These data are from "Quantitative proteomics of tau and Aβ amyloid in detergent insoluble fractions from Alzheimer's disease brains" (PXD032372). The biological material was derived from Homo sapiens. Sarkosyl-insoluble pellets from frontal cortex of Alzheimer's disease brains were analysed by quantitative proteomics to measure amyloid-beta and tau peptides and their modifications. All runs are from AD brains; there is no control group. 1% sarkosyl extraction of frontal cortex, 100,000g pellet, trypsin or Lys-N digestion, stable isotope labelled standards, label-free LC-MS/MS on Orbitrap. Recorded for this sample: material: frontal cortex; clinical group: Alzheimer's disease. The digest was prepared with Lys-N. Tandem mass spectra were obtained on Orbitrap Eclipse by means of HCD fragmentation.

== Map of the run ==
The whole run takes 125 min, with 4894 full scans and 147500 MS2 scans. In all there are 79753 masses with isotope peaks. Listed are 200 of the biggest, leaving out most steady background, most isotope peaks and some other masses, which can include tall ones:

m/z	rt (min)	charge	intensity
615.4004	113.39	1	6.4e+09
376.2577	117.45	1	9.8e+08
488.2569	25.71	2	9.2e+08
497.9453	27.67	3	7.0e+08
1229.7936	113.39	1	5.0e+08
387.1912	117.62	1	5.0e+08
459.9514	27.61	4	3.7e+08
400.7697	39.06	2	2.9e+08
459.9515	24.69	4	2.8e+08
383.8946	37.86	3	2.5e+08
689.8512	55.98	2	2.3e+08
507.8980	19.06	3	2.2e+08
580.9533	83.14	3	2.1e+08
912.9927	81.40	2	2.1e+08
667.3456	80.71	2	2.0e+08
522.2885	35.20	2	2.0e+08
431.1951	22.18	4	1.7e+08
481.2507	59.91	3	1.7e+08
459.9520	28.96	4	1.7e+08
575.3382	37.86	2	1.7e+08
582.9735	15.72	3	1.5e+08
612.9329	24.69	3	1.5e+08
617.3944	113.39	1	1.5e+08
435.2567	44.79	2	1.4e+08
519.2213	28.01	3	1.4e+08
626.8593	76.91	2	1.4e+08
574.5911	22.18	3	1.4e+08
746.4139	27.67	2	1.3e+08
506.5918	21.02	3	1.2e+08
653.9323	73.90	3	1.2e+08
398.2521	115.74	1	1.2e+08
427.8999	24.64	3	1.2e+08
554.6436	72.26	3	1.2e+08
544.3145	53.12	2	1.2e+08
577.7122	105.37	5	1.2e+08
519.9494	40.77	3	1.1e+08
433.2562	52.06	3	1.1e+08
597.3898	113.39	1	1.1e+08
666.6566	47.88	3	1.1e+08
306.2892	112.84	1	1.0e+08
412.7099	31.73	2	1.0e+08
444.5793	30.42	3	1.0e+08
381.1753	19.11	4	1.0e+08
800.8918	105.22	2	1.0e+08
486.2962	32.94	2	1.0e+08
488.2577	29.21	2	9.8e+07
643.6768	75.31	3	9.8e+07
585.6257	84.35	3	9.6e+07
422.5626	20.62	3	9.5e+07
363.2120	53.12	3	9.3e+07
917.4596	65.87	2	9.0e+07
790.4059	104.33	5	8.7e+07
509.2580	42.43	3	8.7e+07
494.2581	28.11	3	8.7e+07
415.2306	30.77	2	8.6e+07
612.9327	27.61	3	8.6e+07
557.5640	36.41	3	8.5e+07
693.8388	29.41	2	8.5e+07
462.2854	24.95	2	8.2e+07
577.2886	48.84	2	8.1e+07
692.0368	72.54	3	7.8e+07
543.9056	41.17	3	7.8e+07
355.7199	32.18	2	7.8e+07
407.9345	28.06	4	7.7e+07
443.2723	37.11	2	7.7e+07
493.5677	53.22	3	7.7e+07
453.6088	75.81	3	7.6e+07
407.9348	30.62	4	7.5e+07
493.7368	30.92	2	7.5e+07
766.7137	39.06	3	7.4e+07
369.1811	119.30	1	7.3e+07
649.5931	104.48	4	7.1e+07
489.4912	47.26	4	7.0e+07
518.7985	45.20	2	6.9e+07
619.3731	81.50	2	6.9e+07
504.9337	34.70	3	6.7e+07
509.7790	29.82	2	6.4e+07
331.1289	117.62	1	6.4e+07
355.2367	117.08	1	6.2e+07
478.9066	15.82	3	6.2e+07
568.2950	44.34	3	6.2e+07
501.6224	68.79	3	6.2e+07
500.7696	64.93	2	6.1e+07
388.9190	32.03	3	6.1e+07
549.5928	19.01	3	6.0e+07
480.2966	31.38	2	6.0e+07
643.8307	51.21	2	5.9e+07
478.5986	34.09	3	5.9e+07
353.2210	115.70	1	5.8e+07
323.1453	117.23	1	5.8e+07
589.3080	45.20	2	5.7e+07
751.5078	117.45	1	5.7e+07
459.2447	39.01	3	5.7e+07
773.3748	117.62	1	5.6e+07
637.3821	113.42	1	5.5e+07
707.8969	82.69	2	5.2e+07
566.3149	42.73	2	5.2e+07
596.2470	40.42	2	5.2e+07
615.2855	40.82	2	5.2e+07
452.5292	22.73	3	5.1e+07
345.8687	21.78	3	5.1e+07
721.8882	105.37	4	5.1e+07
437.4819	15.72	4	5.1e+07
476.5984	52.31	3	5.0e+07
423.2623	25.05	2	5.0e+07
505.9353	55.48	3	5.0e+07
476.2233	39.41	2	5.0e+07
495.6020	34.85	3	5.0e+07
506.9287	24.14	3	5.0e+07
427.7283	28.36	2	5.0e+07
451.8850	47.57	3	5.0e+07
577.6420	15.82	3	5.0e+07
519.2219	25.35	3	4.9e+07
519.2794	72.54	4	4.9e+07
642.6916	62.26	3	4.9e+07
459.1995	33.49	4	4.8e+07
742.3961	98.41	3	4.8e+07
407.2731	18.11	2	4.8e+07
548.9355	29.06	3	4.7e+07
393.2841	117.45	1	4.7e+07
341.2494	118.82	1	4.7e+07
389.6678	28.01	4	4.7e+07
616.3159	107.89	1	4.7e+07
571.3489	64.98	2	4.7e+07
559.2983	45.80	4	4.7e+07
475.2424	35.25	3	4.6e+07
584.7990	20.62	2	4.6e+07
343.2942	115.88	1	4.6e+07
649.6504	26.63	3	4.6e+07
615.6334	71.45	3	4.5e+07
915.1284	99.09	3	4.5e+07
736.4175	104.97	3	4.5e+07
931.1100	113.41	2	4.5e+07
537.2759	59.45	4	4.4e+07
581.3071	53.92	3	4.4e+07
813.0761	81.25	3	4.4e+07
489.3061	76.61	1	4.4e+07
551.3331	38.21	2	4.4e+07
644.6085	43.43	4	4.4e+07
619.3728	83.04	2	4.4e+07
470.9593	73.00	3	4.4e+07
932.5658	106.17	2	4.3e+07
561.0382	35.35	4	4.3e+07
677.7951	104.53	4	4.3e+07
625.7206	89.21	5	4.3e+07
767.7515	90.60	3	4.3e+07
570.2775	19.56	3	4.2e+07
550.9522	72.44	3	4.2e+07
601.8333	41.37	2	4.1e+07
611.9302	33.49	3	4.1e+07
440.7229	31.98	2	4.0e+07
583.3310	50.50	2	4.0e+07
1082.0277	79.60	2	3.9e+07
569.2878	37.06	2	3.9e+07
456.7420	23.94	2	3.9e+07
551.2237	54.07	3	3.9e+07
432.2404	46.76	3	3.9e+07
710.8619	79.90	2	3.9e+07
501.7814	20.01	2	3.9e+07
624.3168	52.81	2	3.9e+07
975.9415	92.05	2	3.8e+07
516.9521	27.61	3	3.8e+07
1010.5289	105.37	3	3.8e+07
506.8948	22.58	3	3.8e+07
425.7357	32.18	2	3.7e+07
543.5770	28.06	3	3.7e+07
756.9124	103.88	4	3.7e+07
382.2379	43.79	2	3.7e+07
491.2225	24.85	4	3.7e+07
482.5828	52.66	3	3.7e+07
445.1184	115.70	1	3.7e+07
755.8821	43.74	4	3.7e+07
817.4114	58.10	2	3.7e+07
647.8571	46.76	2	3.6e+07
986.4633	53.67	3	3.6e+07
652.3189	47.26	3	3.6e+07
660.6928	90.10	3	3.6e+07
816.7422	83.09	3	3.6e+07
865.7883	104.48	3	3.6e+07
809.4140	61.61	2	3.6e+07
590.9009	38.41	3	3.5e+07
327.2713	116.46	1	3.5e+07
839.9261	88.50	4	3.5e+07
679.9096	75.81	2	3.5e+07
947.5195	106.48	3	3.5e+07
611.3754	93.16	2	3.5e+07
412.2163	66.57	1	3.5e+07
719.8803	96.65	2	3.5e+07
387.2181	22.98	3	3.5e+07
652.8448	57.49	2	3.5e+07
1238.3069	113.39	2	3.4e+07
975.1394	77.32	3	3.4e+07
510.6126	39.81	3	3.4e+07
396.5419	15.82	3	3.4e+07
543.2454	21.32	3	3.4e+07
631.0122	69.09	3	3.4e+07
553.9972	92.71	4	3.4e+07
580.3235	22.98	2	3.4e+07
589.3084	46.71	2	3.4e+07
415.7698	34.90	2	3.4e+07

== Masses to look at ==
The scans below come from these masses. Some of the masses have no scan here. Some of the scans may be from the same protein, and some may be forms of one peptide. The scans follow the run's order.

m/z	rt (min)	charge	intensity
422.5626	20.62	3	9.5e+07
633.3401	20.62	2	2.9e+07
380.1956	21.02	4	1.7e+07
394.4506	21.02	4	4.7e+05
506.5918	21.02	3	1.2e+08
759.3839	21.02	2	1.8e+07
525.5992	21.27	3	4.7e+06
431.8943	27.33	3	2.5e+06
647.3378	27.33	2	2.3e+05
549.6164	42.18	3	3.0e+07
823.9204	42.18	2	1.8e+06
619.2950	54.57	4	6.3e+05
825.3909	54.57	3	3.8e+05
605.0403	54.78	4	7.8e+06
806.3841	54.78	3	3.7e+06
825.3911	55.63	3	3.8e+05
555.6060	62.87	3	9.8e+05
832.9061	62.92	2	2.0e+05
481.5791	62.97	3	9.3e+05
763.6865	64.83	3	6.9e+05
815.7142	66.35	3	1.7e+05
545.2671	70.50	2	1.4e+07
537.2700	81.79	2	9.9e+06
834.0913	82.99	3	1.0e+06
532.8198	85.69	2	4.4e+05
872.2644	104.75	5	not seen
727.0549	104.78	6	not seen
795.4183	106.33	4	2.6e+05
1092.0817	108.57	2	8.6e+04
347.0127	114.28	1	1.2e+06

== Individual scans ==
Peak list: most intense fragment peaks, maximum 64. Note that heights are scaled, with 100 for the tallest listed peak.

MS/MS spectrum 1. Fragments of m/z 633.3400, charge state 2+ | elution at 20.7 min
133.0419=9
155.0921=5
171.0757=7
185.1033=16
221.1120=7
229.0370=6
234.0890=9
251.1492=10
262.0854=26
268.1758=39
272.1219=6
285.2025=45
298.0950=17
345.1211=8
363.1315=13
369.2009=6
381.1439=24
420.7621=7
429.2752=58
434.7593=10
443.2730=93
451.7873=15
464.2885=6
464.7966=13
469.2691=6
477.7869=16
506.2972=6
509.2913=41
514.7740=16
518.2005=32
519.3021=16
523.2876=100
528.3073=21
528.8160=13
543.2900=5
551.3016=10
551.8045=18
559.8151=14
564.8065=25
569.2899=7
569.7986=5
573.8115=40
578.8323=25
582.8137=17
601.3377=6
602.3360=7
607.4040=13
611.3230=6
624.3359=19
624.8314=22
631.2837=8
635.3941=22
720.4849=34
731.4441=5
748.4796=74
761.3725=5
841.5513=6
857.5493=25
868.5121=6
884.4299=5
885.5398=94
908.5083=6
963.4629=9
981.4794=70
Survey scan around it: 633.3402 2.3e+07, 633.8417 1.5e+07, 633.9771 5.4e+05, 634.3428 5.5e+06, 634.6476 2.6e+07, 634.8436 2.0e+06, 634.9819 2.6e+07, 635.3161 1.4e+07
Best match: KRPPGVLHC(cam)TT
Match probability: 99%
Could also be: none
What each peak is:
| m/z | ion |
|---|---|
| 221.1120 | y2 |
| 381.1439 | y3 |
| 518.2005 | y4 |
| 631.2837 | y5 |
| 884.4299 | y8 |
| 981.4794 | y9 |
| 569.2899 | y10^2 |
| 285.2025 | b2 |
| 635.3941 | b6 |
| 748.4796 | b7 |
| 885.5398 | b8 |
| 443.2730 | b8^2 |
| 523.2876 | b9^2 |
| 573.8115 | b10^2 |
| 363.1315 | y3-18 |
| 963.4629 | y9-18 |
| 268.1758 | b2-17 |
| 519.3021 | b5-17 |
| 868.5121 | b8-17 |
| 434.7593 | b8-17^2 |
| 514.7740 | b9-17^2 |
| 564.8065 | b10-18^2 |
| 607.4040 | a6 |
| 720.4849 | a7 |
| 857.5493 | a8 |
| 624.3359 | precursor-18^2 |
| 624.8314 | precursor-17^2 |
| 234.0890 | int. C(cam)T-28 |
| 251.1492 | int. LH |
| 262.0854 | int. C(cam)T |
| 298.0950 | int. HC(cam) |
| 464.2885 | int. PPGVL |
| 133.0419 | imm. C(cam) |

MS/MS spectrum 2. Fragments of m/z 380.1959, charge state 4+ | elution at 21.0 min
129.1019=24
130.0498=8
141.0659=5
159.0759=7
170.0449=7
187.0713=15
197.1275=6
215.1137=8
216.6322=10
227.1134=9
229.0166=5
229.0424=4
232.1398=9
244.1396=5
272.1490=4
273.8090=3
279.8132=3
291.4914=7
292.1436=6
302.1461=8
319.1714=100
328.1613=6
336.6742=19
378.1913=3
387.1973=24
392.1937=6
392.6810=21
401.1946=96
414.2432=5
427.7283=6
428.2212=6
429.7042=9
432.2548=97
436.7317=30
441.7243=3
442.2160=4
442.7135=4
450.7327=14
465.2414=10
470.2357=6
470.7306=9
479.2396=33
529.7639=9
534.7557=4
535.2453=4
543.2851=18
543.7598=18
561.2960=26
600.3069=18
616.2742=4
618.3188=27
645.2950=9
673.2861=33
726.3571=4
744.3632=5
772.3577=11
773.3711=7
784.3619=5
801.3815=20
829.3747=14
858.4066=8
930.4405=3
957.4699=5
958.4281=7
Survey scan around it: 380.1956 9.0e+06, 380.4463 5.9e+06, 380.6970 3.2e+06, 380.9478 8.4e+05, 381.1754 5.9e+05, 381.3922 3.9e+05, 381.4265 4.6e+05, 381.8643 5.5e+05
Best match: KGGSRGEEVGELSRG
Match probability: 99%
Could also be: none
What each peak is:
| m/z | ion |
|---|---|
| 232.1398 | y2 |
| 319.1714 | y3 |
| 432.2548 | y4 |
| 216.6322 | y4^2 |
| 561.2960 | y5 |
| 618.3188 | y6 |
| 272.1490 | b6^2 |
| 336.6742 | b7^2 |
| 801.3815 | b8 |
| 401.1946 | b8^2 |
| 450.7327 | b9^2 |
| 957.4699 | b10 |
| 479.2396 | b10^2 |
| 543.7598 | b11^2 |
| 600.3069 | b12^2 |
| 215.1137 | y2-17 |
| 302.1461 | y3-17 |
| 414.2432 | y4-18 |
| 543.2851 | y5-18 |
| 328.1613 | b7-17^2 |
| 784.3619 | b8-17 |
| 392.1937 | b8-18^2 |
| 392.6810 | b8-17^2 |
| 441.7243 | b9-18^2 |
| 442.2160 | b9-17^2 |
| 470.2357 | b10-18^2 |
| 470.7306 | b10-17^2 |
| 534.7557 | b11-18^2 |
| 535.2453 | b11-17^2 |
| 159.0759 | int. GE-28 |
| 187.0713 | int. GE |
| 244.1396 | int. SR |
| 442.7135 | b9-17^2+i |

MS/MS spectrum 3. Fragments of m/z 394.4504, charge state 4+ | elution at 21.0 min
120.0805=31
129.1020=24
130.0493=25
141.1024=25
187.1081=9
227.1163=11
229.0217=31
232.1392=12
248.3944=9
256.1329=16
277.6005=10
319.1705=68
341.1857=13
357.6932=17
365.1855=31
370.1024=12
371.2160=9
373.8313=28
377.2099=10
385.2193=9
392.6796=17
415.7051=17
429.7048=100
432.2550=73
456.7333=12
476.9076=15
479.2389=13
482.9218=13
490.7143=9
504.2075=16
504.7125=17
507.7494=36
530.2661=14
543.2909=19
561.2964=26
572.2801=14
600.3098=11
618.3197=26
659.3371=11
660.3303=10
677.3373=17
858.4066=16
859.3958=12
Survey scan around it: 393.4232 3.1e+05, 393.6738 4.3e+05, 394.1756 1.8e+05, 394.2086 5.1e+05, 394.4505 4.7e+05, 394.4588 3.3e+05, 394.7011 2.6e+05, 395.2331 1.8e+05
Against scan 2, this peptide measures about 57.02 Da heavier. Shared peaks include scan 2's y2, y3, y4, y5 and y6. Shifted by that mass, divided by the ion's charge: scan 2's b7^2 to 365.1855, b8 to 858.4066, b8^2 to 429.7048, b9^2 to 479.2389, b10^2 to 507.7494.
Best match: KGGSRGE(cam)EVGELSRG
Match probability: 50%
Could also be: KGGSRGEE(cam)VGELSRG (10%); (cam)-KGGSRGEEVGELSRG (5%)
Same sequence; the site is what is uncertain.
What each peak is (top candidate):
| m/z | ion |
|---|---|
| 232.1392 | y2 |
| 319.1705 | y3 |
| 432.2550 | y4 |
| 561.2964 | y5 |
| 618.3197 | y6 |
| 365.1855 | b7^2 |
| 858.4066 | b8 |
| 429.7048 | b8^2 |
| 479.2389 | b9^2 |
| 507.7494 | b10^2 |
| 600.3098 | y6-18 |

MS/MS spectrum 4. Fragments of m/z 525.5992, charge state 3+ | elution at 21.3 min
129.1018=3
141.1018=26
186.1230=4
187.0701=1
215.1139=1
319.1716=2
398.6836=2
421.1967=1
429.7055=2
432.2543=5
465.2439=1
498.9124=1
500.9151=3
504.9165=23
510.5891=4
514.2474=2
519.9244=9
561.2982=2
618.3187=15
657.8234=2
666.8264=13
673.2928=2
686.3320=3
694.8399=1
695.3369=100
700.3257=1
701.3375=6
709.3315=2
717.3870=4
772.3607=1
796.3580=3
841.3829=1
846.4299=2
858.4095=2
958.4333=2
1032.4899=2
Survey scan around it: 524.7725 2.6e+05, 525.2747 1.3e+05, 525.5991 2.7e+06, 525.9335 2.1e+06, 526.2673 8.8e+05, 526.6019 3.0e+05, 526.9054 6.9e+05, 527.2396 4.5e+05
Best match: (cam)-KGGSRGEEVGELSRG
Match probability: 45%
Could also be: K(cam)GGSRGEEVGELSRG (30%)
Same sequence; the site is what is uncertain.
What each peak is (top candidate):
| m/z | ion |
|---|---|
| 319.1716 | y3 |
| 432.2543 | y4 |
| 561.2982 | y5 |
| 618.3187 | y6 |
| 717.3870 | y7 |
| 846.4299 | y8 |
| 1032.4899 | y10 |
| 666.8264 | y13^2 |
| 695.3369 | y14^2 |
| 186.1230 | b1 |
| 858.4095 | b8 |
| 429.7055 | b8^2 |
| 215.1139 | y2-17 |
| 657.8234 | y13-18^2 |
| 686.3320 | y14-18^2 |
| 841.3829 | b8-17 |
| 421.1967 | b8-17^2 |
| 519.9244 | precursor-17^3 |
| 187.0701 | int. GE |

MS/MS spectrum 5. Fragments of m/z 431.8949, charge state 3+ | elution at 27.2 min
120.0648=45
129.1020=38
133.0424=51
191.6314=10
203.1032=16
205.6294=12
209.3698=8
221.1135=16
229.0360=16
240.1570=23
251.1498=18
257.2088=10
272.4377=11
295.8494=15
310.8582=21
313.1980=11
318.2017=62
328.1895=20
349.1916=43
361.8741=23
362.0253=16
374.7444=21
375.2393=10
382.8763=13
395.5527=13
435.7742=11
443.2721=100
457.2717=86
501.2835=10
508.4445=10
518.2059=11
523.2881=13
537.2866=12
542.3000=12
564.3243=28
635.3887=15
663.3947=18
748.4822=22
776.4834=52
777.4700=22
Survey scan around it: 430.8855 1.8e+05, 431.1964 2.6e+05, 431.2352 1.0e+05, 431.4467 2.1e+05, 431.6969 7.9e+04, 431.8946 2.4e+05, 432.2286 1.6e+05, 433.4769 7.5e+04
Relative to scan 1, this peptide measures about 28.00 Da heavier. Recurring here: that scan's y2 and y4. Shifted by that mass, divided by the ion's charge: that scan's b2 to 313.1980, b6 to 663.3947, b7 to 776.4834, b8^2 to 457.2717, b9^2 to 537.2866.
Best match: (fo)-KRPPGVLHC(cam)TT
Match probability: 70%
Could also be: none
What each peak is:
| m/z | ion |
|---|---|
| 120.0648 | y1 |
| 221.1135 | y2 |
| 518.2059 | y4 |
| 313.1980 | b2 |
| 205.6294 | b3^2 |
| 564.3243 | b5 |
| 663.3947 | b6 |
| 776.4834 | b7 |
| 457.2717 | b8^2 |
| 537.2866 | b9^2 |
| 203.1032 | y2-18 |
| 129.1020 | a1 |
| 748.4822 | a7 |
| 133.0424 | imm. C(cam) |

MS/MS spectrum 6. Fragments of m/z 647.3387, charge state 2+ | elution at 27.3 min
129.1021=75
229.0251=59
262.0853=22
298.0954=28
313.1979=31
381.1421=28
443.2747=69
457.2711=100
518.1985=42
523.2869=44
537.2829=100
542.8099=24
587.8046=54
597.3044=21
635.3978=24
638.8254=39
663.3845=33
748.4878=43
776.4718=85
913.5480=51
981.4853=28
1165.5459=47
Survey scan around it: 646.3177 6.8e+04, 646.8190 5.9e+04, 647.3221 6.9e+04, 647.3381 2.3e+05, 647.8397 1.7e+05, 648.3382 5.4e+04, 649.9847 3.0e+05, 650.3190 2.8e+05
Best match: (fo)-KRPPGVLHC(cam)TT
Match probability: 45%
Could also be: none
What each peak is:
| m/z | ion |
|---|---|
| 381.1421 | y3 |
| 518.1985 | y4 |
| 981.4853 | y9 |
| 313.1979 | b2 |
| 663.3845 | b6 |
| 776.4718 | b7 |
| 913.5480 | b8 |
| 457.2711 | b8^2 |
| 537.2829 | b9^2 |
| 587.8046 | b10^2 |
| 129.1021 | a1 |
| 635.3978 | a6 |
| 638.8254 | precursor-17^2 |
| 262.0853 | int. C(cam)T |
| 298.0954 | int. HC(cam) |

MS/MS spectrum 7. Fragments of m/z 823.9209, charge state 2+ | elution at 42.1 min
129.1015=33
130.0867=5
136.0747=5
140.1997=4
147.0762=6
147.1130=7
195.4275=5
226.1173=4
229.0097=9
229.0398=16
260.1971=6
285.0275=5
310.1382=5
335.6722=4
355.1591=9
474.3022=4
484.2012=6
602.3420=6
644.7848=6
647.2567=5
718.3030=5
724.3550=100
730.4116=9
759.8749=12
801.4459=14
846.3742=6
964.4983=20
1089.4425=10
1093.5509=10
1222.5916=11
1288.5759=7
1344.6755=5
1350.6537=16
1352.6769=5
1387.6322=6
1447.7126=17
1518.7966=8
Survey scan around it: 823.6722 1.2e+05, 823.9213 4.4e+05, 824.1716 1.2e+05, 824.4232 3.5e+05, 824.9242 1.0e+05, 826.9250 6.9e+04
Best match: KAPGAEEYAQQDVLK
Match probability: 99%
Could also be: none
What each peak is:
| m/z | ion |
|---|---|
| 147.1130 | y1 |
| 260.1971 | y2 |
| 602.3420 | y5 |
| 730.4116 | y6 |
| 801.4459 | y7 |
| 964.4983 | y8 |
| 1093.5509 | y9 |
| 1222.5916 | y10 |
| 1350.6537 | y12 |
| 1447.7126 | y13 |
| 724.3550 | y13^2 |
| 759.8749 | y14^2 |
| 1288.5759 | b12 |
| 644.7848 | b12^2 |
| 1387.6322 | b13 |
| 129.1015 | y1-18 |
| 130.0867 | y1-17 |
| 226.1173 | int. APG |
| 355.1591 | int. PGAE |
| 484.2012 | int. PGAEE |
| 136.0747 | imm. Y |

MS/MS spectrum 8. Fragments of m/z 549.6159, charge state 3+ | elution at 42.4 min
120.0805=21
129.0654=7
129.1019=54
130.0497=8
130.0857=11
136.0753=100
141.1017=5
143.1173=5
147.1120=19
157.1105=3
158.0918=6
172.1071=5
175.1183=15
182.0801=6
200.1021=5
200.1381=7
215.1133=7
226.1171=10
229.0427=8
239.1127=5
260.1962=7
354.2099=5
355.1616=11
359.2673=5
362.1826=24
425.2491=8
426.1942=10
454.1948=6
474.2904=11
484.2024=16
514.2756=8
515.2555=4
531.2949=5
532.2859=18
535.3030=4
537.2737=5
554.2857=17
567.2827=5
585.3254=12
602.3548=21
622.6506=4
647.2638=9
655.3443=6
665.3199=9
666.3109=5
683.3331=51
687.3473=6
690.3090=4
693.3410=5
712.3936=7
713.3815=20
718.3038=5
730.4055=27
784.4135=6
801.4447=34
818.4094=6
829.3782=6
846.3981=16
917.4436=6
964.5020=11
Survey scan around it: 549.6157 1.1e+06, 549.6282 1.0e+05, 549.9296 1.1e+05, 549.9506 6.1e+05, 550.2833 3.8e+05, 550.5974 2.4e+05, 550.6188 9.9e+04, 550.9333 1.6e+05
The same neutral mass as scan 7, at another charge and at about the same time. Recurring here: scan 7's y1, y2, y5, y6, y7 and y8.
Best match: KAPGAEEYAQQDVLK
Match probability: 99%
Could also be: none
What each peak is:
| m/z | ion |
|---|---|
| 147.1120 | y1 |
| 260.1962 | y2 |
| 359.2673 | y3 |
| 474.2904 | y4 |
| 602.3548 | y5 |
| 730.4055 | y6 |
| 801.4447 | y7 |
| 964.5020 | y8 |
| 200.1381 | b2 |
| 354.2099 | b4 |
| 425.2491 | b5 |
| 554.2857 | b6 |
| 683.3331 | b7 |
| 846.3981 | b8 |
| 917.4436 | b9 |
| 129.1019 | y1-18 |
| 130.0857 | y1-17 |
| 585.3254 | y5-17 |
| 712.3936 | y6-18 |
| 713.3815 | y6-17 |
| 784.4135 | y7-17 |
| 537.2737 | b6-17 |
| 665.3199 | b7-18 |
| 666.3109 | b7-17 |
| 829.3782 | b8-17 |
| 129.0654 | int. GA |
| 172.1071 | int. AQ-28 |
| 200.1021 | int. AQ |
| 226.1171 | int. APG |
| 355.1616 | int. PGAE |
| 484.2024 | int. PGAEE |
| 647.2638 | int. PGAEEY |
| 136.0753 | imm. Y |

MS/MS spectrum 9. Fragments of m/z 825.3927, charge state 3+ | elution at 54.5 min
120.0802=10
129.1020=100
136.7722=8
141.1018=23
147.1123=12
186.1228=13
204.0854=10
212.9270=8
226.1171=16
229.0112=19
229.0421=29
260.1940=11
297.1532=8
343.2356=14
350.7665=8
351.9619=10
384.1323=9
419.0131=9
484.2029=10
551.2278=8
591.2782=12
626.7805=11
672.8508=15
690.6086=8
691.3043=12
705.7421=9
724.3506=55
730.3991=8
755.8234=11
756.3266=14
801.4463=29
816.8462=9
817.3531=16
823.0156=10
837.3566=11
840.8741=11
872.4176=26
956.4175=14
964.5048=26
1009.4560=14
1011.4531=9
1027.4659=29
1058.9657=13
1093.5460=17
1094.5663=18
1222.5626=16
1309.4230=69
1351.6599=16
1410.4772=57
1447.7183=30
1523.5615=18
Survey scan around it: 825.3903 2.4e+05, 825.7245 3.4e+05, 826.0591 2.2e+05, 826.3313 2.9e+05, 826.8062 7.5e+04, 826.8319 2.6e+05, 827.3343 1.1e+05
Best match: KFC(cam)DYGK(cam)APGAEEYAQQDVLK
Match probability: 40%
Could also be: (cam)-KFC(cam)DYGKAPGAEEYAQQDVLK (15%); K(cam)FC(cam)DYGKAPGAEEYAQQDVLK (10%)
Same sequence; the site is what is uncertain.
What each peak is (top candidate):
| m/z | ion |
|---|---|
| 147.1123 | y1 |
| 260.1940 | y2 |
| 730.3991 | y6 |
| 801.4463 | y7 |
| 964.5048 | y8 |
| 1093.5460 | y9 |
| 1222.5626 | y10 |
| 1447.7183 | y13 |
| 724.3506 | y13^2 |
| 551.2278 | b4 |
| 956.4175 | b7 |
| 1027.4659 | b8 |
| 591.2782 | b10^2 |
| 626.7805 | b11^2 |
| 691.3043 | b12^2 |
| 755.8234 | b13^2 |
| 837.3566 | b14^2 |
| 129.1020 | y1-18 |
| 872.4176 | y16-17^2 |
| 1011.4531 | y18-17^2 |
| 1009.4560 | b8-18 |
| 226.1171 | int. APG |
| 297.1532 | int. APGA |
| 484.2029 | int. PGAEE |
| 120.0802 | imm. F |
| 756.3266 | b13^2+i |

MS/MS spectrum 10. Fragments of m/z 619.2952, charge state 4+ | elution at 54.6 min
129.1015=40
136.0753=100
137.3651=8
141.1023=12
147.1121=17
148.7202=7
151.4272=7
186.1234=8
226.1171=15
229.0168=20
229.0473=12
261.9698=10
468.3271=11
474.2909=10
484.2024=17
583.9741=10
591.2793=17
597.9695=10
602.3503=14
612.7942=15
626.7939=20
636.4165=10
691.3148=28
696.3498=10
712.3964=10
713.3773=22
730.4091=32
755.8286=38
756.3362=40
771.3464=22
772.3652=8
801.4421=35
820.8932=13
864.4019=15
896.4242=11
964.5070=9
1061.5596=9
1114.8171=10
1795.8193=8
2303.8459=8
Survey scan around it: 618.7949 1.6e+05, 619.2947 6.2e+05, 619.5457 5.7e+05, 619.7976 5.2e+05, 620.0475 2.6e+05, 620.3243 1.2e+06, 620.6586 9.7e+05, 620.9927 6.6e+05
Compared with scan 7, this peptide measures about 827.32 Da heavier. The peaks in common include that scan's y1, y5, y6, y7 and y8.
Best match: (cam)-KFC(cam)DYGKAPGAEEYAQQDVLK
Match probability: 55%
Could also be: K(cam)FC(cam)DYGKAPGAEEYAQQDVLK (20%); KFC(cam)DYGK(cam)APGAEEYAQQDVLK (5%); KFC(cam)D(cam)YGKAPGAEEYAQQDVLK (5%)
Same sequence; the site is what is uncertain.
What each peak is (top candidate):
| m/z | ion |
|---|---|
| 147.1121 | y1 |
| 474.2909 | y4 |
| 602.3503 | y5 |
| 730.4091 | y6 |
| 801.4421 | y7 |
| 964.5070 | y8 |
| 186.1234 | b1 |
| 591.2793 | b10^2 |
| 626.7939 | b11^2 |
| 691.3148 | b12^2 |
| 755.8286 | b13^2 |
| 129.1015 | y1-18 |
| 712.3964 | y6-18 |
| 713.3773 | y6-17 |
| 226.1171 | int. APG |
| 484.2024 | int. PGAEE |
| 136.0753 | imm. Y |
| 756.3362 | b13^2+i |

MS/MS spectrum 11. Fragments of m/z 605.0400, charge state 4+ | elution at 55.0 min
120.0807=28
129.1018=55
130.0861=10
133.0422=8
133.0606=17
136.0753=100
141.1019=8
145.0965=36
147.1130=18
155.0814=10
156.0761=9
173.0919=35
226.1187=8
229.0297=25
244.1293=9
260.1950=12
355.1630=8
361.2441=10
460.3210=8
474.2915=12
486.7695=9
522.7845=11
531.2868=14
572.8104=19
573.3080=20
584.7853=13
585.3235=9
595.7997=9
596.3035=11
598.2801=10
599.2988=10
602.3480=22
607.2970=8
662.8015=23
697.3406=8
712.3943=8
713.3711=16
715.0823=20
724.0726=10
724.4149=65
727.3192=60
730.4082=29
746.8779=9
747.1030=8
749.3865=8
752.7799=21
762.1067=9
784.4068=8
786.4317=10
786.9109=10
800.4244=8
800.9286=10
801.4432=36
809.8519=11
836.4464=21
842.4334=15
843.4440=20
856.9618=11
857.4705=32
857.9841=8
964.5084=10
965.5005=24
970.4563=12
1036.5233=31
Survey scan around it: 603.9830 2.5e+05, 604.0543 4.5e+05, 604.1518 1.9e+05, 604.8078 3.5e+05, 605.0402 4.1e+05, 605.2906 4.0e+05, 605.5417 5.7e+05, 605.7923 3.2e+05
Compared with scan 7, the neutral mass is about 770.30 Da heavier. Shared peaks include that scan's y1, y2, y5, y6, y7 and y8.
Best match: KFC(cam)DYGKAPGAEEYAQQDVLK
Match probability: 99%
Could also be: none
What each peak is:
| m/z | ion |
|---|---|
| 147.1130 | y1 |
| 260.1950 | y2 |
| 474.2915 | y4 |
| 602.3480 | y5 |
| 730.4082 | y6 |
| 801.4432 | y7 |
| 964.5084 | y8 |
| 598.2801 | b11^2 |
| 662.8015 | b12^2 |
| 727.3192 | b13^2 |
| 129.1018 | y1-18 |
| 130.0861 | y1-17 |
| 585.3235 | y5-17 |
| 712.3943 | y6-18 |
| 226.1187 | int. APG |
| 355.1630 | int. PGAE |
| 120.0807 | imm. F |
| 133.0422 | imm. C(cam) |
| 136.0753 | imm. Y |

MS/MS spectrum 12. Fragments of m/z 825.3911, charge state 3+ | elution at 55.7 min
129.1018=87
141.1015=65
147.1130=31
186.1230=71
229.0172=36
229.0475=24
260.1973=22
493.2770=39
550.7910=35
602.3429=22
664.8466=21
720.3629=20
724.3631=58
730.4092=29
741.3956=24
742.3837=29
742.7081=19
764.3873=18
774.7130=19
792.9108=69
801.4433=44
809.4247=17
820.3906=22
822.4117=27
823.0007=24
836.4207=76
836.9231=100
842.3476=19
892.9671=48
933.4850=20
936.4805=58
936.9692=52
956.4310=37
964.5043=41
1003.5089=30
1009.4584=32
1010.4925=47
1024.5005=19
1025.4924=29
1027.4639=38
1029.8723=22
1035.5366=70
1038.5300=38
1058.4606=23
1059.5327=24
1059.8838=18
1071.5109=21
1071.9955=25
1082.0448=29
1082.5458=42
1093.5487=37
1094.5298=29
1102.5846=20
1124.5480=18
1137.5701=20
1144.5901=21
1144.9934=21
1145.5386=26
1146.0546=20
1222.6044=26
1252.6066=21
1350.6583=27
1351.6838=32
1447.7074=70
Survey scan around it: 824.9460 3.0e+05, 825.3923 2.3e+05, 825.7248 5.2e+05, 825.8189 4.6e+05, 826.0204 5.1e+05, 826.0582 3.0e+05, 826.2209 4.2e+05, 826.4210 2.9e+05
Compared with scan 11, this peptide measures about 57.02 Da heavier. Shared peaks include scan 11's y1, y2, y5, y6, y7 and y8.
Best match: (cam)-KFC(cam)DYGKAPGAEEYAQQDVLK
Match probability: 60%
Could also be: K(cam)FC(cam)DYGKAPGAEEYAQQDVLK (20%)
Same sequence; the site is what is uncertain.
What each peak is (top candidate):
| m/z | ion |
|---|---|
| 147.1130 | y1 |
| 260.1973 | y2 |
| 602.3429 | y5 |
| 730.4092 | y6 |
| 801.4433 | y7 |
| 964.5043 | y8 |
| 1093.5487 | y9 |
| 1222.6044 | y10 |
| 1350.6583 | y12 |
| 1447.7074 | y13 |
| 724.3631 | y13^2 |
| 1071.5109 | y19^2 |
| 186.1230 | b1 |
| 956.4310 | b7 |
| 1027.4639 | b8 |
| 1058.4606 | b18^2 |
| 129.1018 | y1-18 |
| 1009.4584 | b8-18 |

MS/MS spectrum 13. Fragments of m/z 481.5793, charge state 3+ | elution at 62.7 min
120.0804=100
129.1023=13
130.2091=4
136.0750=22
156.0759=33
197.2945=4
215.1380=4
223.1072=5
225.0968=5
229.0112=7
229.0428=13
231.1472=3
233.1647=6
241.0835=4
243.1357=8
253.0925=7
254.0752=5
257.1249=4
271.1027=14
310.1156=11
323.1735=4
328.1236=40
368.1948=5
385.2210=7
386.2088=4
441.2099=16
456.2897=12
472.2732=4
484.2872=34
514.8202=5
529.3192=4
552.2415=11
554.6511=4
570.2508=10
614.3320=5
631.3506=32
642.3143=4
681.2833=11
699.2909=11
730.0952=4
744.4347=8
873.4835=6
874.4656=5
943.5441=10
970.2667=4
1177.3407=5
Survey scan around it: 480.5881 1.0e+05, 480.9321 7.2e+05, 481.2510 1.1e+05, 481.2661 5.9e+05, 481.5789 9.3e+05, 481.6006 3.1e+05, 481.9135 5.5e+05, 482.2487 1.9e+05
Best match: KAGQVFLEELGN(deam)H
Match probability: 99%
Could also be: none
What each peak is:
| m/z | ion |
|---|---|
| 156.0759 | y1 |
| 271.1027 | y2 |
| 328.1236 | y3 |
| 441.2099 | y4 |
| 570.2508 | y5 |
| 699.2909 | y6 |
| 385.2210 | b4 |
| 484.2872 | b5 |
| 631.3506 | b6 |
| 744.4347 | b7 |
| 873.4835 | b8 |
| 253.0925 | y2-18 |
| 254.0752 | y2-17 |
| 310.1156 | y3-18 |
| 552.2415 | y5-18 |
| 681.2833 | y6-18 |
| 120.0804 | b3-18^2 |
| 368.1948 | b4-17 |
| 614.3320 | b6-17 |
| 456.2897 | a5 |
| 257.1249 | int. AGQ |

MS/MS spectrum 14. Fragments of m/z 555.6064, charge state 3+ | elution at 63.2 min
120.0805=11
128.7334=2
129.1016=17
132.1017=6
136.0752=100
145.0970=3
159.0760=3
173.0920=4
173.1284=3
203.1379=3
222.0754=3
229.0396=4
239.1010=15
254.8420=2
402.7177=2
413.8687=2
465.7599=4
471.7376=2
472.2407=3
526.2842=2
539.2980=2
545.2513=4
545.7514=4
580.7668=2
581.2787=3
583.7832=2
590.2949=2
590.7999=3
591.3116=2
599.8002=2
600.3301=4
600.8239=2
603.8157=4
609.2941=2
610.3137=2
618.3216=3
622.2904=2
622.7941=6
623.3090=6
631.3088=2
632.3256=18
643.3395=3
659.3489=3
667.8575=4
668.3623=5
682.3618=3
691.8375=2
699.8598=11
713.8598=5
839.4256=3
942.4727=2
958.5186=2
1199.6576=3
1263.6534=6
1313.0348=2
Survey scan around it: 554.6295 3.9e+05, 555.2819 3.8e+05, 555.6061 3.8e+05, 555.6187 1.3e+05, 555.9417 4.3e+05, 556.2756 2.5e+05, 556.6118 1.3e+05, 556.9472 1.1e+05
Best match: KNM(ox)EVRAIFTGYYG
Match probability: 90%
Could also be: none
What each peak is:
| m/z | ion |
|---|---|
| 239.1010 | y2 |
| 958.5186 | b8 |
| 603.8157 | b10^2 |
| 1263.6534 | b11 |
| 632.3256 | b11^2 |
| 713.8598 | b12^2 |
| 159.0760 | int. TG |
| 120.0805 | imm. F |
| 136.0752 | imm. Y |

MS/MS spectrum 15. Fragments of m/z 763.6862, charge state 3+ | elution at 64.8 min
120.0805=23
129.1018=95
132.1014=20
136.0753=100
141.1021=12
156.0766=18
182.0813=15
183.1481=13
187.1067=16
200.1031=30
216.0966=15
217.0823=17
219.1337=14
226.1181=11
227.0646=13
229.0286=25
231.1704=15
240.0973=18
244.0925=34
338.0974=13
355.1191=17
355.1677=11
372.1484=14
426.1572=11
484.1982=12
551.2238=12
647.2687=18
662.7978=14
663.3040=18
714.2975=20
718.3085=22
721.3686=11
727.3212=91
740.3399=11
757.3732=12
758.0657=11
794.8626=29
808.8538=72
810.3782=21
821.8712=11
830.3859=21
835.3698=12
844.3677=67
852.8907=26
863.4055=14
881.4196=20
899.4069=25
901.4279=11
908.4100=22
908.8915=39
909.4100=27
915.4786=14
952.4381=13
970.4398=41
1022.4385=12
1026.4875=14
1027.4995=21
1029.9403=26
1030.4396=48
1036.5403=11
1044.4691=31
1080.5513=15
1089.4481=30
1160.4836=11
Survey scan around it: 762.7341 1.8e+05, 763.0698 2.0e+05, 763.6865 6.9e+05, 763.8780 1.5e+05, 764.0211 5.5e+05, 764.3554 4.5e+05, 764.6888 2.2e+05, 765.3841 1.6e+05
Relative to scan 11, the neutral mass is about 128.09 Da lighter. Shared peaks include that scan's b12^2 and b13^2. Shifted by that mass: scan 11's y2 to 132.1014 (y1 here).
Best match: KFC(cam)DYGKAPGAEEYAQQDVL
Match probability: 99%
Could also be: none
What each peak is:
| m/z | ion |
|---|---|
| 132.1014 | y1 |
| 231.1704 | y2 |
| 551.2238 | b4 |
| 714.2975 | b5 |
| 899.4069 | b7 |
| 970.4398 | b8 |
| 662.7978 | b12^2 |
| 727.3212 | b13^2 |
| 808.8538 | b14^2 |
| 844.3677 | b15^2 |
| 908.4100 | b16^2 |
| 1029.9403 | b18^2 |
| 952.4381 | b8-18 |
| 718.3085 | b13-18^2 |
| 835.3698 | b15-18^2 |
| 226.1181 | int. APG |
| 372.1484 | int. QQD |
| 484.1982 | int. PGAEE |
| 647.2687 | int. PGAEEY |
| 120.0805 | imm. F |
| 136.0753 | imm. Y |
| 663.3040 | b12^2+i |
| 1030.4396 | b18^2+i |

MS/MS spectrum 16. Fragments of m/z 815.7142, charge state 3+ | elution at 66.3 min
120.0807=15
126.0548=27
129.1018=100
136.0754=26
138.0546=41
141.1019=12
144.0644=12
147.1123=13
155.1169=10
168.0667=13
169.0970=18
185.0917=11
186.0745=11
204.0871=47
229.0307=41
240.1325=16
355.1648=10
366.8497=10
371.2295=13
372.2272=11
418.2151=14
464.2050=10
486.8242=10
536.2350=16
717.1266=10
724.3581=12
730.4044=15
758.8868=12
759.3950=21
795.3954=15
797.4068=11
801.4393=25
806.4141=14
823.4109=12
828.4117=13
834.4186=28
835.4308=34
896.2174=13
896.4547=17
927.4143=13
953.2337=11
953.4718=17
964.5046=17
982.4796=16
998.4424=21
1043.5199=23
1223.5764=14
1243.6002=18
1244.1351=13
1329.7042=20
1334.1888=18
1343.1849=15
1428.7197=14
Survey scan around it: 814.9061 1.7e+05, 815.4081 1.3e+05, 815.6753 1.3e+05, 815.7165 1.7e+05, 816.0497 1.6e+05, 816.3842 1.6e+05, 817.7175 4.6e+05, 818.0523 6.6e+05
Best match: unassigned

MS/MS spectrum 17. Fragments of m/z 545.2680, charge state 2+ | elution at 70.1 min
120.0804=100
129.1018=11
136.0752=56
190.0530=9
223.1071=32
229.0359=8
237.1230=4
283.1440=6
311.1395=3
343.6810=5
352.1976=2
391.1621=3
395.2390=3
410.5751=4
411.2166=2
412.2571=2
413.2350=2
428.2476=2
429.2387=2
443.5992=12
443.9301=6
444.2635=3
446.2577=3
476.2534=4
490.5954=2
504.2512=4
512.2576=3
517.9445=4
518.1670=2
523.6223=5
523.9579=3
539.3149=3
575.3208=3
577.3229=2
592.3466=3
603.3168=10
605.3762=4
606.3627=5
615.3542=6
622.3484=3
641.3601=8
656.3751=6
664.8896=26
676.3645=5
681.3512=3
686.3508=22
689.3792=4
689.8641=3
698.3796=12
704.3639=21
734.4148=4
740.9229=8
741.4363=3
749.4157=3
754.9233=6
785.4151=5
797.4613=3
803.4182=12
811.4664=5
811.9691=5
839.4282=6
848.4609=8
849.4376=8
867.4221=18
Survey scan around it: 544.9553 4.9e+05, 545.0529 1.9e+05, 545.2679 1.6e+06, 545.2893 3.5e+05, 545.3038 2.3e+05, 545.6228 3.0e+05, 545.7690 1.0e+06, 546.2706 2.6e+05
Best match: KM(ox)DLVTYFG
Match probability: 99%
Could also be: none
What each peak is:
| m/z | ion |
|---|---|
| 223.1071 | y2 |
| 391.1621 | b3 |
| 504.2512 | b4 |
| 603.3168 | b5 |
| 704.3639 | b6 |
| 867.4221 | b7 |
| 681.3512 | y6-18 |
| 539.3149 | b5-64 |
| 686.3508 | b6-18 |
| 343.6810 | b6-18^2 |
| 476.2534 | a4 |
| 575.3208 | a5 |
| 676.3645 | a6 |
| 839.4282 | a7 |
| 283.1440 | int. YF-28 |
| 311.1395 | int. YF |
| 120.0804 | imm. F |
| 136.0752 | imm. Y |

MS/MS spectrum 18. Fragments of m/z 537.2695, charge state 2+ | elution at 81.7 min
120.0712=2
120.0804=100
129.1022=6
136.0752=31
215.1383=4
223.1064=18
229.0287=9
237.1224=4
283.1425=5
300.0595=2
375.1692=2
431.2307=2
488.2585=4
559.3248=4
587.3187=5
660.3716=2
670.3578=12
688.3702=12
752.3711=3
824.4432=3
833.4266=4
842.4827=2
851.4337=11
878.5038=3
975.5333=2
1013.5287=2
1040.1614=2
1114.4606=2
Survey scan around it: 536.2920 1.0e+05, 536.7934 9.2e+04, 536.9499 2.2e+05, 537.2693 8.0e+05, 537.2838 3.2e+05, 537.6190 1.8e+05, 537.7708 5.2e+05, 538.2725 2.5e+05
Against scan 17, the neutral mass is about 16.00 Da lighter. The peaks in common include that scan's y2. Moved by the same mass: scan 17's b3 to 375.1692, b4 to 488.2585, b5 to 587.3187, b6 to 688.3702, b7 to 851.4337.
Best match: KMDLVTYFG
Match probability: 99%
Could also be: none
What each peak is:
| m/z | ion |
|---|---|
| 223.1064 | y2 |
| 375.1692 | b3 |
| 488.2585 | b4 |
| 587.3187 | b5 |
| 688.3702 | b6 |
| 851.4337 | b7 |
| 670.3578 | b6-18 |
| 833.4266 | b7-18 |
| 559.3248 | a5 |
| 660.3716 | a6 |
| 120.0804 | imm. F |
| 136.0752 | imm. Y |

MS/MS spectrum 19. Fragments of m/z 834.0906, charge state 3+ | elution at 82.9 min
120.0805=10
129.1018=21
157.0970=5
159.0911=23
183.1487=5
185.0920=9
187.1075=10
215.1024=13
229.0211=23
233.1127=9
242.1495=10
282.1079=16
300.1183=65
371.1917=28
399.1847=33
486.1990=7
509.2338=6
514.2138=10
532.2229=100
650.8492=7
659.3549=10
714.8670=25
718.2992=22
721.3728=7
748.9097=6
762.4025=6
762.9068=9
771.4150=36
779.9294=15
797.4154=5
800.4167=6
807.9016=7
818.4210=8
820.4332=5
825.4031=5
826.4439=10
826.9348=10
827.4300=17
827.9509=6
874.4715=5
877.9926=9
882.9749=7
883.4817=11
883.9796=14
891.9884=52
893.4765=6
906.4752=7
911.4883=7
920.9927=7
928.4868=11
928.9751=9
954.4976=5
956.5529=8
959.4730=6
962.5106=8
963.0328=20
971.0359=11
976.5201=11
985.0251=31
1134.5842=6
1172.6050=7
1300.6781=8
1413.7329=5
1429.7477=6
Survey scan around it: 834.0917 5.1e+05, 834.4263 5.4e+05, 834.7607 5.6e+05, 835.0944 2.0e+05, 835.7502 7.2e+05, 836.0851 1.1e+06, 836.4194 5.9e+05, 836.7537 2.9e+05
Best match: KTTGARVELSEQQLQLWPSDVD
Match probability: 90%
Could also be: none
What each peak is:
| m/z | ion |
|---|---|
| 233.1127 | y2 |
| 532.2229 | y5 |
| 718.2992 | y6 |
| 956.5529 | b9 |
| 1172.6050 | b11 |
| 1300.6781 | b12 |
| 650.8492 | b12^2 |
| 714.8670 | b13^2 |
| 771.4150 | b14^2 |
| 891.9884 | b16^2 |
| 985.0251 | b17^2 |
| 1134.5842 | b20^2 |
| 215.1024 | y2-18 |
| 514.2138 | y5-18 |
| 157.0970 | b3-18^2 |
| 371.1917 | b4-17 |
| 826.4439 | b8-17 |
| 762.4025 | b14-18^2 |
| 762.9068 | b14-17^2 |
| 826.9348 | b15-17^2 |
| 882.9749 | b16-18^2 |
| 883.4817 | b16-17^2 |
| 976.5201 | b17-17^2 |
| 185.0920 | int. PS |
| 242.1495 | int. QL |
| 282.1079 | int. PSD-18 |
| 300.1183 | int. PSD |
| 399.1847 | int. PSDV |
| 486.1990 | int. WPSD |
| 159.0911 | imm. W |
| 827.4300 | b15-17^2+i |
| 883.9796 | b16-17^2+i |

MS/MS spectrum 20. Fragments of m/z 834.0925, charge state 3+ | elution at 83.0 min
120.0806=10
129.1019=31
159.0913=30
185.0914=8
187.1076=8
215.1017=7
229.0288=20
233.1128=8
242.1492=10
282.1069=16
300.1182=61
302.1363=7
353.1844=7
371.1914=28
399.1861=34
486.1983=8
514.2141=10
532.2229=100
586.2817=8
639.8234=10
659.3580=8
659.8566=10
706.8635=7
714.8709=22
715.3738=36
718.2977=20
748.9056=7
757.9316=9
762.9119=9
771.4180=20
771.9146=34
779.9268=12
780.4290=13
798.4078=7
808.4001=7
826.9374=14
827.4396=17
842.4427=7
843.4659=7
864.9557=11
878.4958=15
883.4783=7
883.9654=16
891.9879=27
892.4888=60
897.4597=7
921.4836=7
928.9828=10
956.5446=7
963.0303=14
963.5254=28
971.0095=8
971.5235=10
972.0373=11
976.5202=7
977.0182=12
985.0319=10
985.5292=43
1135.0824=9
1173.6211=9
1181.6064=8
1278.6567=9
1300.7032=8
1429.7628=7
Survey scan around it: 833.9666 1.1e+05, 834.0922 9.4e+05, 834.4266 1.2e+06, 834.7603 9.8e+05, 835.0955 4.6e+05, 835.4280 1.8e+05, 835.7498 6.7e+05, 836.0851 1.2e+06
The same precursor as scan 19 and at about the same time. The peaks in common include that scan's b12, b13^2, b14^2, b16^2, b17^2, y2, y5 and y6.
Best match: KTTGARVELSEQQLQLWPSDVD
Match probability: 90%
Could also be: none
What each peak is:
| m/z | ion |
|---|---|
| 233.1128 | y2 |
| 532.2229 | y5 |
| 718.2977 | y6 |
| 843.4659 | b8 |
| 956.5446 | b9 |
| 1300.7032 | b12 |
| 714.8709 | b13^2 |
| 771.4180 | b14^2 |
| 891.9879 | b16^2 |
| 985.0319 | b17^2 |
| 215.1017 | y2-18 |
| 514.2141 | y5-18 |
| 371.1914 | b4-17 |
| 762.9119 | b14-17^2 |
| 826.9374 | b15-17^2 |
| 883.4783 | b16-17^2 |
| 976.5202 | b17-17^2 |
| 282.1069 | int. PSD-18 |
| 300.1182 | int. PSD |
| 302.1363 | int. SDV |
| 399.1861 | int. PSDV |
| 486.1983 | int. WPSD |
| 159.0913 | imm. W |
| 715.3738 | b13^2+i |
| 771.9146 | b14^2+i |
| 827.4396 | b15-17^2+i |
| 977.0182 | b17-17^2+i |

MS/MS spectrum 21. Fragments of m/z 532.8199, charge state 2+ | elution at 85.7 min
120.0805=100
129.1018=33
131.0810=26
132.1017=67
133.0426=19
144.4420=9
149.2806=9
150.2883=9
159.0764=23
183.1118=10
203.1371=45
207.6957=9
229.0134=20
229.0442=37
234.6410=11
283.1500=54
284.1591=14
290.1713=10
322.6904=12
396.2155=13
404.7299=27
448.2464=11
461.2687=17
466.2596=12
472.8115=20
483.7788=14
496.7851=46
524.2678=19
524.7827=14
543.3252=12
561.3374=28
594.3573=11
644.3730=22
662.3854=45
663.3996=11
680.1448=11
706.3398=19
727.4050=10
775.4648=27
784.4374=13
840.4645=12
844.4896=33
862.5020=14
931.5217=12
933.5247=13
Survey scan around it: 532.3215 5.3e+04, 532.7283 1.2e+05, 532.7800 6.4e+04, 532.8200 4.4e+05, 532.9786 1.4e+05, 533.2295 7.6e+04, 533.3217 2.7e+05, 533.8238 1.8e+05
Best match: KAFTLTISAL
Match probability: 99%
Could also be: none
What each peak is:
| m/z | ion |
|---|---|
| 132.1017 | y1 |
| 203.1371 | y2 |
| 290.1713 | y3 |
| 561.3374 | b5 |
| 662.3854 | b6 |
| 775.4648 | b7 |
| 862.5020 | b8 |
| 933.5247 | b9 |
| 183.1118 | b2-17 |
| 543.3252 | b5-18 |
| 644.3730 | b6-18 |
| 322.6904 | b6-18^2 |
| 844.4896 | b8-18 |
| 131.0810 | int. SA-28 |
| 159.0764 | int. SA |
| 120.0805 | imm. F |

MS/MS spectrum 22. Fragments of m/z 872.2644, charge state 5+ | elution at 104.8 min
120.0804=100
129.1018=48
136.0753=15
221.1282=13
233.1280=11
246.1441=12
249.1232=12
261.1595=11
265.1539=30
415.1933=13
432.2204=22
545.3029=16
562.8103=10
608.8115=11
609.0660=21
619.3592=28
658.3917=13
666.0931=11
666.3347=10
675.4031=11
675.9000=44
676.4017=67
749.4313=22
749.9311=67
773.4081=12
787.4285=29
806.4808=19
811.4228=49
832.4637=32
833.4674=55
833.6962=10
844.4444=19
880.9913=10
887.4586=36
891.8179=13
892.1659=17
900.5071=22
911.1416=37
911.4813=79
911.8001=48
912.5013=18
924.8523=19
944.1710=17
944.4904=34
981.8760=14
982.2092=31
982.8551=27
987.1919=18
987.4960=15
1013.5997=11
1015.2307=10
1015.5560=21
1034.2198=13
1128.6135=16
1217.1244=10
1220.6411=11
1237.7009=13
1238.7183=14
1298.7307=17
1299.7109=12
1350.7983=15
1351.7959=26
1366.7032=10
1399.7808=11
Best match: KLSPTDNLPRGSRAHITLGC(cam)AADVEAVQTGLDLLEILRQE
Match probability: 90%
Could also be: none
What each peak is:
| m/z | ion |
|---|---|
| 432.2204 | y3 |
| 545.3029 | y4 |
| 658.3917 | y5 |
| 787.4285 | y6 |
| 900.5071 | y7 |
| 1013.5997 | y8 |
| 1128.6135 | y9 |
| 1298.7307 | y11 |
| 1399.7808 | y12 |
| 811.4228 | b23^3 |
| 844.4444 | b24^3 |
| 887.4586 | b25^3 |
| 911.1416 | b26^3 |
| 944.1710 | b27^3 |
| 415.1933 | y3-17 |
| 911.4813 | b26^3+i |

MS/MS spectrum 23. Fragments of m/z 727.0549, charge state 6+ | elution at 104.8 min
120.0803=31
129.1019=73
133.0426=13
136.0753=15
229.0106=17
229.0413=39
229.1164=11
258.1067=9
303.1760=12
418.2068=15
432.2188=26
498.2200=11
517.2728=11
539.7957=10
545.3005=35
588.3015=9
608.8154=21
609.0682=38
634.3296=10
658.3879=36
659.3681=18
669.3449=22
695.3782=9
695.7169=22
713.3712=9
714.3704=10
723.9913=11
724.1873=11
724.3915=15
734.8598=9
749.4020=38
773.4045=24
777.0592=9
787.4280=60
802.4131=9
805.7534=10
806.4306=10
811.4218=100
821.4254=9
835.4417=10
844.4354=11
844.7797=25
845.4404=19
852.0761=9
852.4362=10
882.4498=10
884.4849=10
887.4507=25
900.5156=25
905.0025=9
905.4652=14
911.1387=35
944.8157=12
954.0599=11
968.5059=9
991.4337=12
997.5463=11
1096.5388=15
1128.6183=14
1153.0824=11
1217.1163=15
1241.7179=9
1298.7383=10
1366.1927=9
Same neutral mass as scan 22, at another charge and at about the same time. The peaks in common include that scan's b26^3, y3, y4, y5, y6, y7, y9 and y11.
Best match: KLSPTDNLPRGSRAHITLGC(cam)AADVEAVQTGLDLLEILRQE
Match probability: 90%
Could also be: none
What each peak is:
| m/z | ion |
|---|---|
| 432.2188 | y3 |
| 545.3005 | y4 |
| 658.3879 | y5 |
| 787.4280 | y6 |
| 900.5156 | y7 |
| 1128.6183 | y9 |
| 1241.7179 | y10 |
| 1298.7383 | y11 |
| 749.4020 | b21^3 |
| 811.4218 | b23^3 |
| 844.4354 | b24^3 |
| 887.4507 | b25^3 |
| 1366.1927 | b26^2 |
| 911.1387 | b26^3 |
| 258.1067 | y2-18 |
| 905.0025 | y16-18^2 |
| 905.4652 | y16-17^2 |
| 852.4362 | b8-17 |
| 133.0426 | imm. C(cam) |

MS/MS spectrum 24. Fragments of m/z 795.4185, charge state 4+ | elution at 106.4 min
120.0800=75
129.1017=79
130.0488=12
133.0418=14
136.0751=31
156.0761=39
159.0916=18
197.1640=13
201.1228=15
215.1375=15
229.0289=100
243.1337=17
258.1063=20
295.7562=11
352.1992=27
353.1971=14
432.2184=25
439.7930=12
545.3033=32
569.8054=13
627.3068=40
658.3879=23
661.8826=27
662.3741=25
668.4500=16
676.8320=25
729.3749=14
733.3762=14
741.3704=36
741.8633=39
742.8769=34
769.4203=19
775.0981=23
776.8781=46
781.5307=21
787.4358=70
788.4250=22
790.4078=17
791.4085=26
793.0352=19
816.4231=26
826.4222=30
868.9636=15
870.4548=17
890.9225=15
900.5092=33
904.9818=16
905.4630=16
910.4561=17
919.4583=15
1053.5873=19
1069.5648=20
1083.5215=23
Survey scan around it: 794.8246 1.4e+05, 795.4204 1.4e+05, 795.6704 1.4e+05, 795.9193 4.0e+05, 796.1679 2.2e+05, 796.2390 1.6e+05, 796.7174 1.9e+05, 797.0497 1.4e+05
Compared with scan 22, the neutral mass is about 1178.64 Da lighter. Shared peaks include scan 22's y3, y4, y5, y6 and y7.
Best match: SRAHITLGC(cam)AADVEAVQTGLDLLEILRQE
Match probability: 90%
Could also be: none
What each peak is:
| m/z | ion |
|---|---|
| 432.2184 | y3 |
| 545.3033 | y4 |
| 658.3879 | y5 |
| 787.4358 | y6 |
| 900.5092 | y7 |
| 627.3068 | b12^2 |
| 676.8320 | b13^2 |
| 741.3704 | b14^2 |
| 776.8781 | b15^2 |
| 826.4222 | b16^2 |
| 1083.5215 | b21^2 |
| 130.0488 | y1-18 |
| 258.1063 | y2-18 |
| 769.4203 | y6-18 |
| 904.9818 | y16-18^2 |
| 352.1992 | int. HIT |
| 133.0418 | imm. C(cam) |

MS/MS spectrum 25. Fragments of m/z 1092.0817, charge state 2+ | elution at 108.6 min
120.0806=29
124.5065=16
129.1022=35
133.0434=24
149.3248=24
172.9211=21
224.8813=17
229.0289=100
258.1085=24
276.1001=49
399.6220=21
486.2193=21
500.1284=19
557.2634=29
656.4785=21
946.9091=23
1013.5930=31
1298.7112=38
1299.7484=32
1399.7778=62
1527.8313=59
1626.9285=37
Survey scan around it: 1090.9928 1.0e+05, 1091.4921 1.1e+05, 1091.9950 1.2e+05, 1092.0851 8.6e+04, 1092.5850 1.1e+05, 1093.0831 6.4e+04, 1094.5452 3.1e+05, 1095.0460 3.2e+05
Compared with scan 22, this peptide measures about 2174.14 Da lighter. Shared peaks include scan 22's y8, y11 and y12.
Best match: AADVEAVQTGLDLLEILRQE
Match probability: 90%
Could also be: none
What each peak is:
| m/z | ion |
|---|---|
| 1013.5930 | y8 |
| 1298.7112 | y11 |
| 1399.7778 | y12 |
| 1527.8313 | y13 |
| 1626.9285 | y14 |
| 258.1085 | b3 |
| 486.2193 | b5 |
| 557.2634 | b6 |

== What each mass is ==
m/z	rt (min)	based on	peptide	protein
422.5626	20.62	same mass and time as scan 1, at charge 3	KRPPGVLHC(cam)TT	CNP
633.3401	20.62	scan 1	KRPPGVLHC(cam)TT	CNP
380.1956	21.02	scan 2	KGGSRGEEVGELSRG	CNP
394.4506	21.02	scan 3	KGGSRGE(cam)EVGELSRG (uncertain)	CNP, if the peptide is right
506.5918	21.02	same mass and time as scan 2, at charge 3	KGGSRGEEVGELSRG	CNP
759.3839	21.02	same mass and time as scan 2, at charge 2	KGGSRGEEVGELSRG	CNP
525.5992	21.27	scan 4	(cam)-KGGSRGEEVGELSRG (only a guess)	CNP, if the peptide is right
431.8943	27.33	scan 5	(fo)-KRPPGVLHC(cam)TT (uncertain)	CNP, if the peptide is right
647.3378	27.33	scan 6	(fo)-KRPPGVLHC(cam)TT (only a guess)	CNP, if the peptide is right
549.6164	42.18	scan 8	KAPGAEEYAQQDVLK	CNP
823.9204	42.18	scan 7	KAPGAEEYAQQDVLK	CNP
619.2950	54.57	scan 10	(cam)-KFC(cam)DYGKAPGAEEYAQQDVLK (site uncertain)	CNP
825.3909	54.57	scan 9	KFC(cam)DYGK(cam)APGAEEYAQQDVLK (only a guess)	CNP, if the peptide is right
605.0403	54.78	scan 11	KFC(cam)DYGKAPGAEEYAQQDVLK	CNP
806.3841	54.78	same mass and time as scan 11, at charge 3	KFC(cam)DYGKAPGAEEYAQQDVLK	CNP
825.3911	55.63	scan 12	(cam)-KFC(cam)DYGKAPGAEEYAQQDVLK (uncertain)	CNP, if the peptide is right
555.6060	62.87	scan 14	KNM(ox)EVRAIFTGYYG	CNP
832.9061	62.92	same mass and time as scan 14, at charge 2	KNM(ox)EVRAIFTGYYG	CNP
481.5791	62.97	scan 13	KAGQVFLEELGN(deam)H	CNP
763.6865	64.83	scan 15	KFC(cam)DYGKAPGAEEYAQQDVL	CNP
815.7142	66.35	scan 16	unassigned	-
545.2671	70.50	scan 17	KM(ox)DLVTYFG	CNP
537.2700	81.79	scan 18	KMDLVTYFG	CNP
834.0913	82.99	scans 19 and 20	KTTGARVELSEQQLQLWPSDVD	CNP
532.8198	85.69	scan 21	KAFTLTISAL	CNP
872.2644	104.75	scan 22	KLSPTDNLPRGSRAHITLGC(cam)AADVEAVQTGLDLLEILRQE	CNP
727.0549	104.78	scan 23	KLSPTDNLPRGSRAHITLGC(cam)AADVEAVQTGLDLLEILRQE	CNP
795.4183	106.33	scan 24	SRAHITLGC(cam)AADVEAVQTGLDLLEILRQE	CNP
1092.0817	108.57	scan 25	AADVEAVQTGLDLLEILRQE	CNP
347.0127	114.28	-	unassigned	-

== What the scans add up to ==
- Scans 1, 2, 7, 8, 10, 11, 13, 14, 15, 17, 18, 19, 20, 21, 22, 23, 24 and 25: 13 peptides of 2',3'-cyclic-nucleotide 3'-phosphodiesterase (CNP, P09543). These scans cover residues 204-216, 235-275, 280-289, 294-370 and 386-399 of its 421 residues. Scans 3, 4, 5, 6, 9 and 12 may belong here too.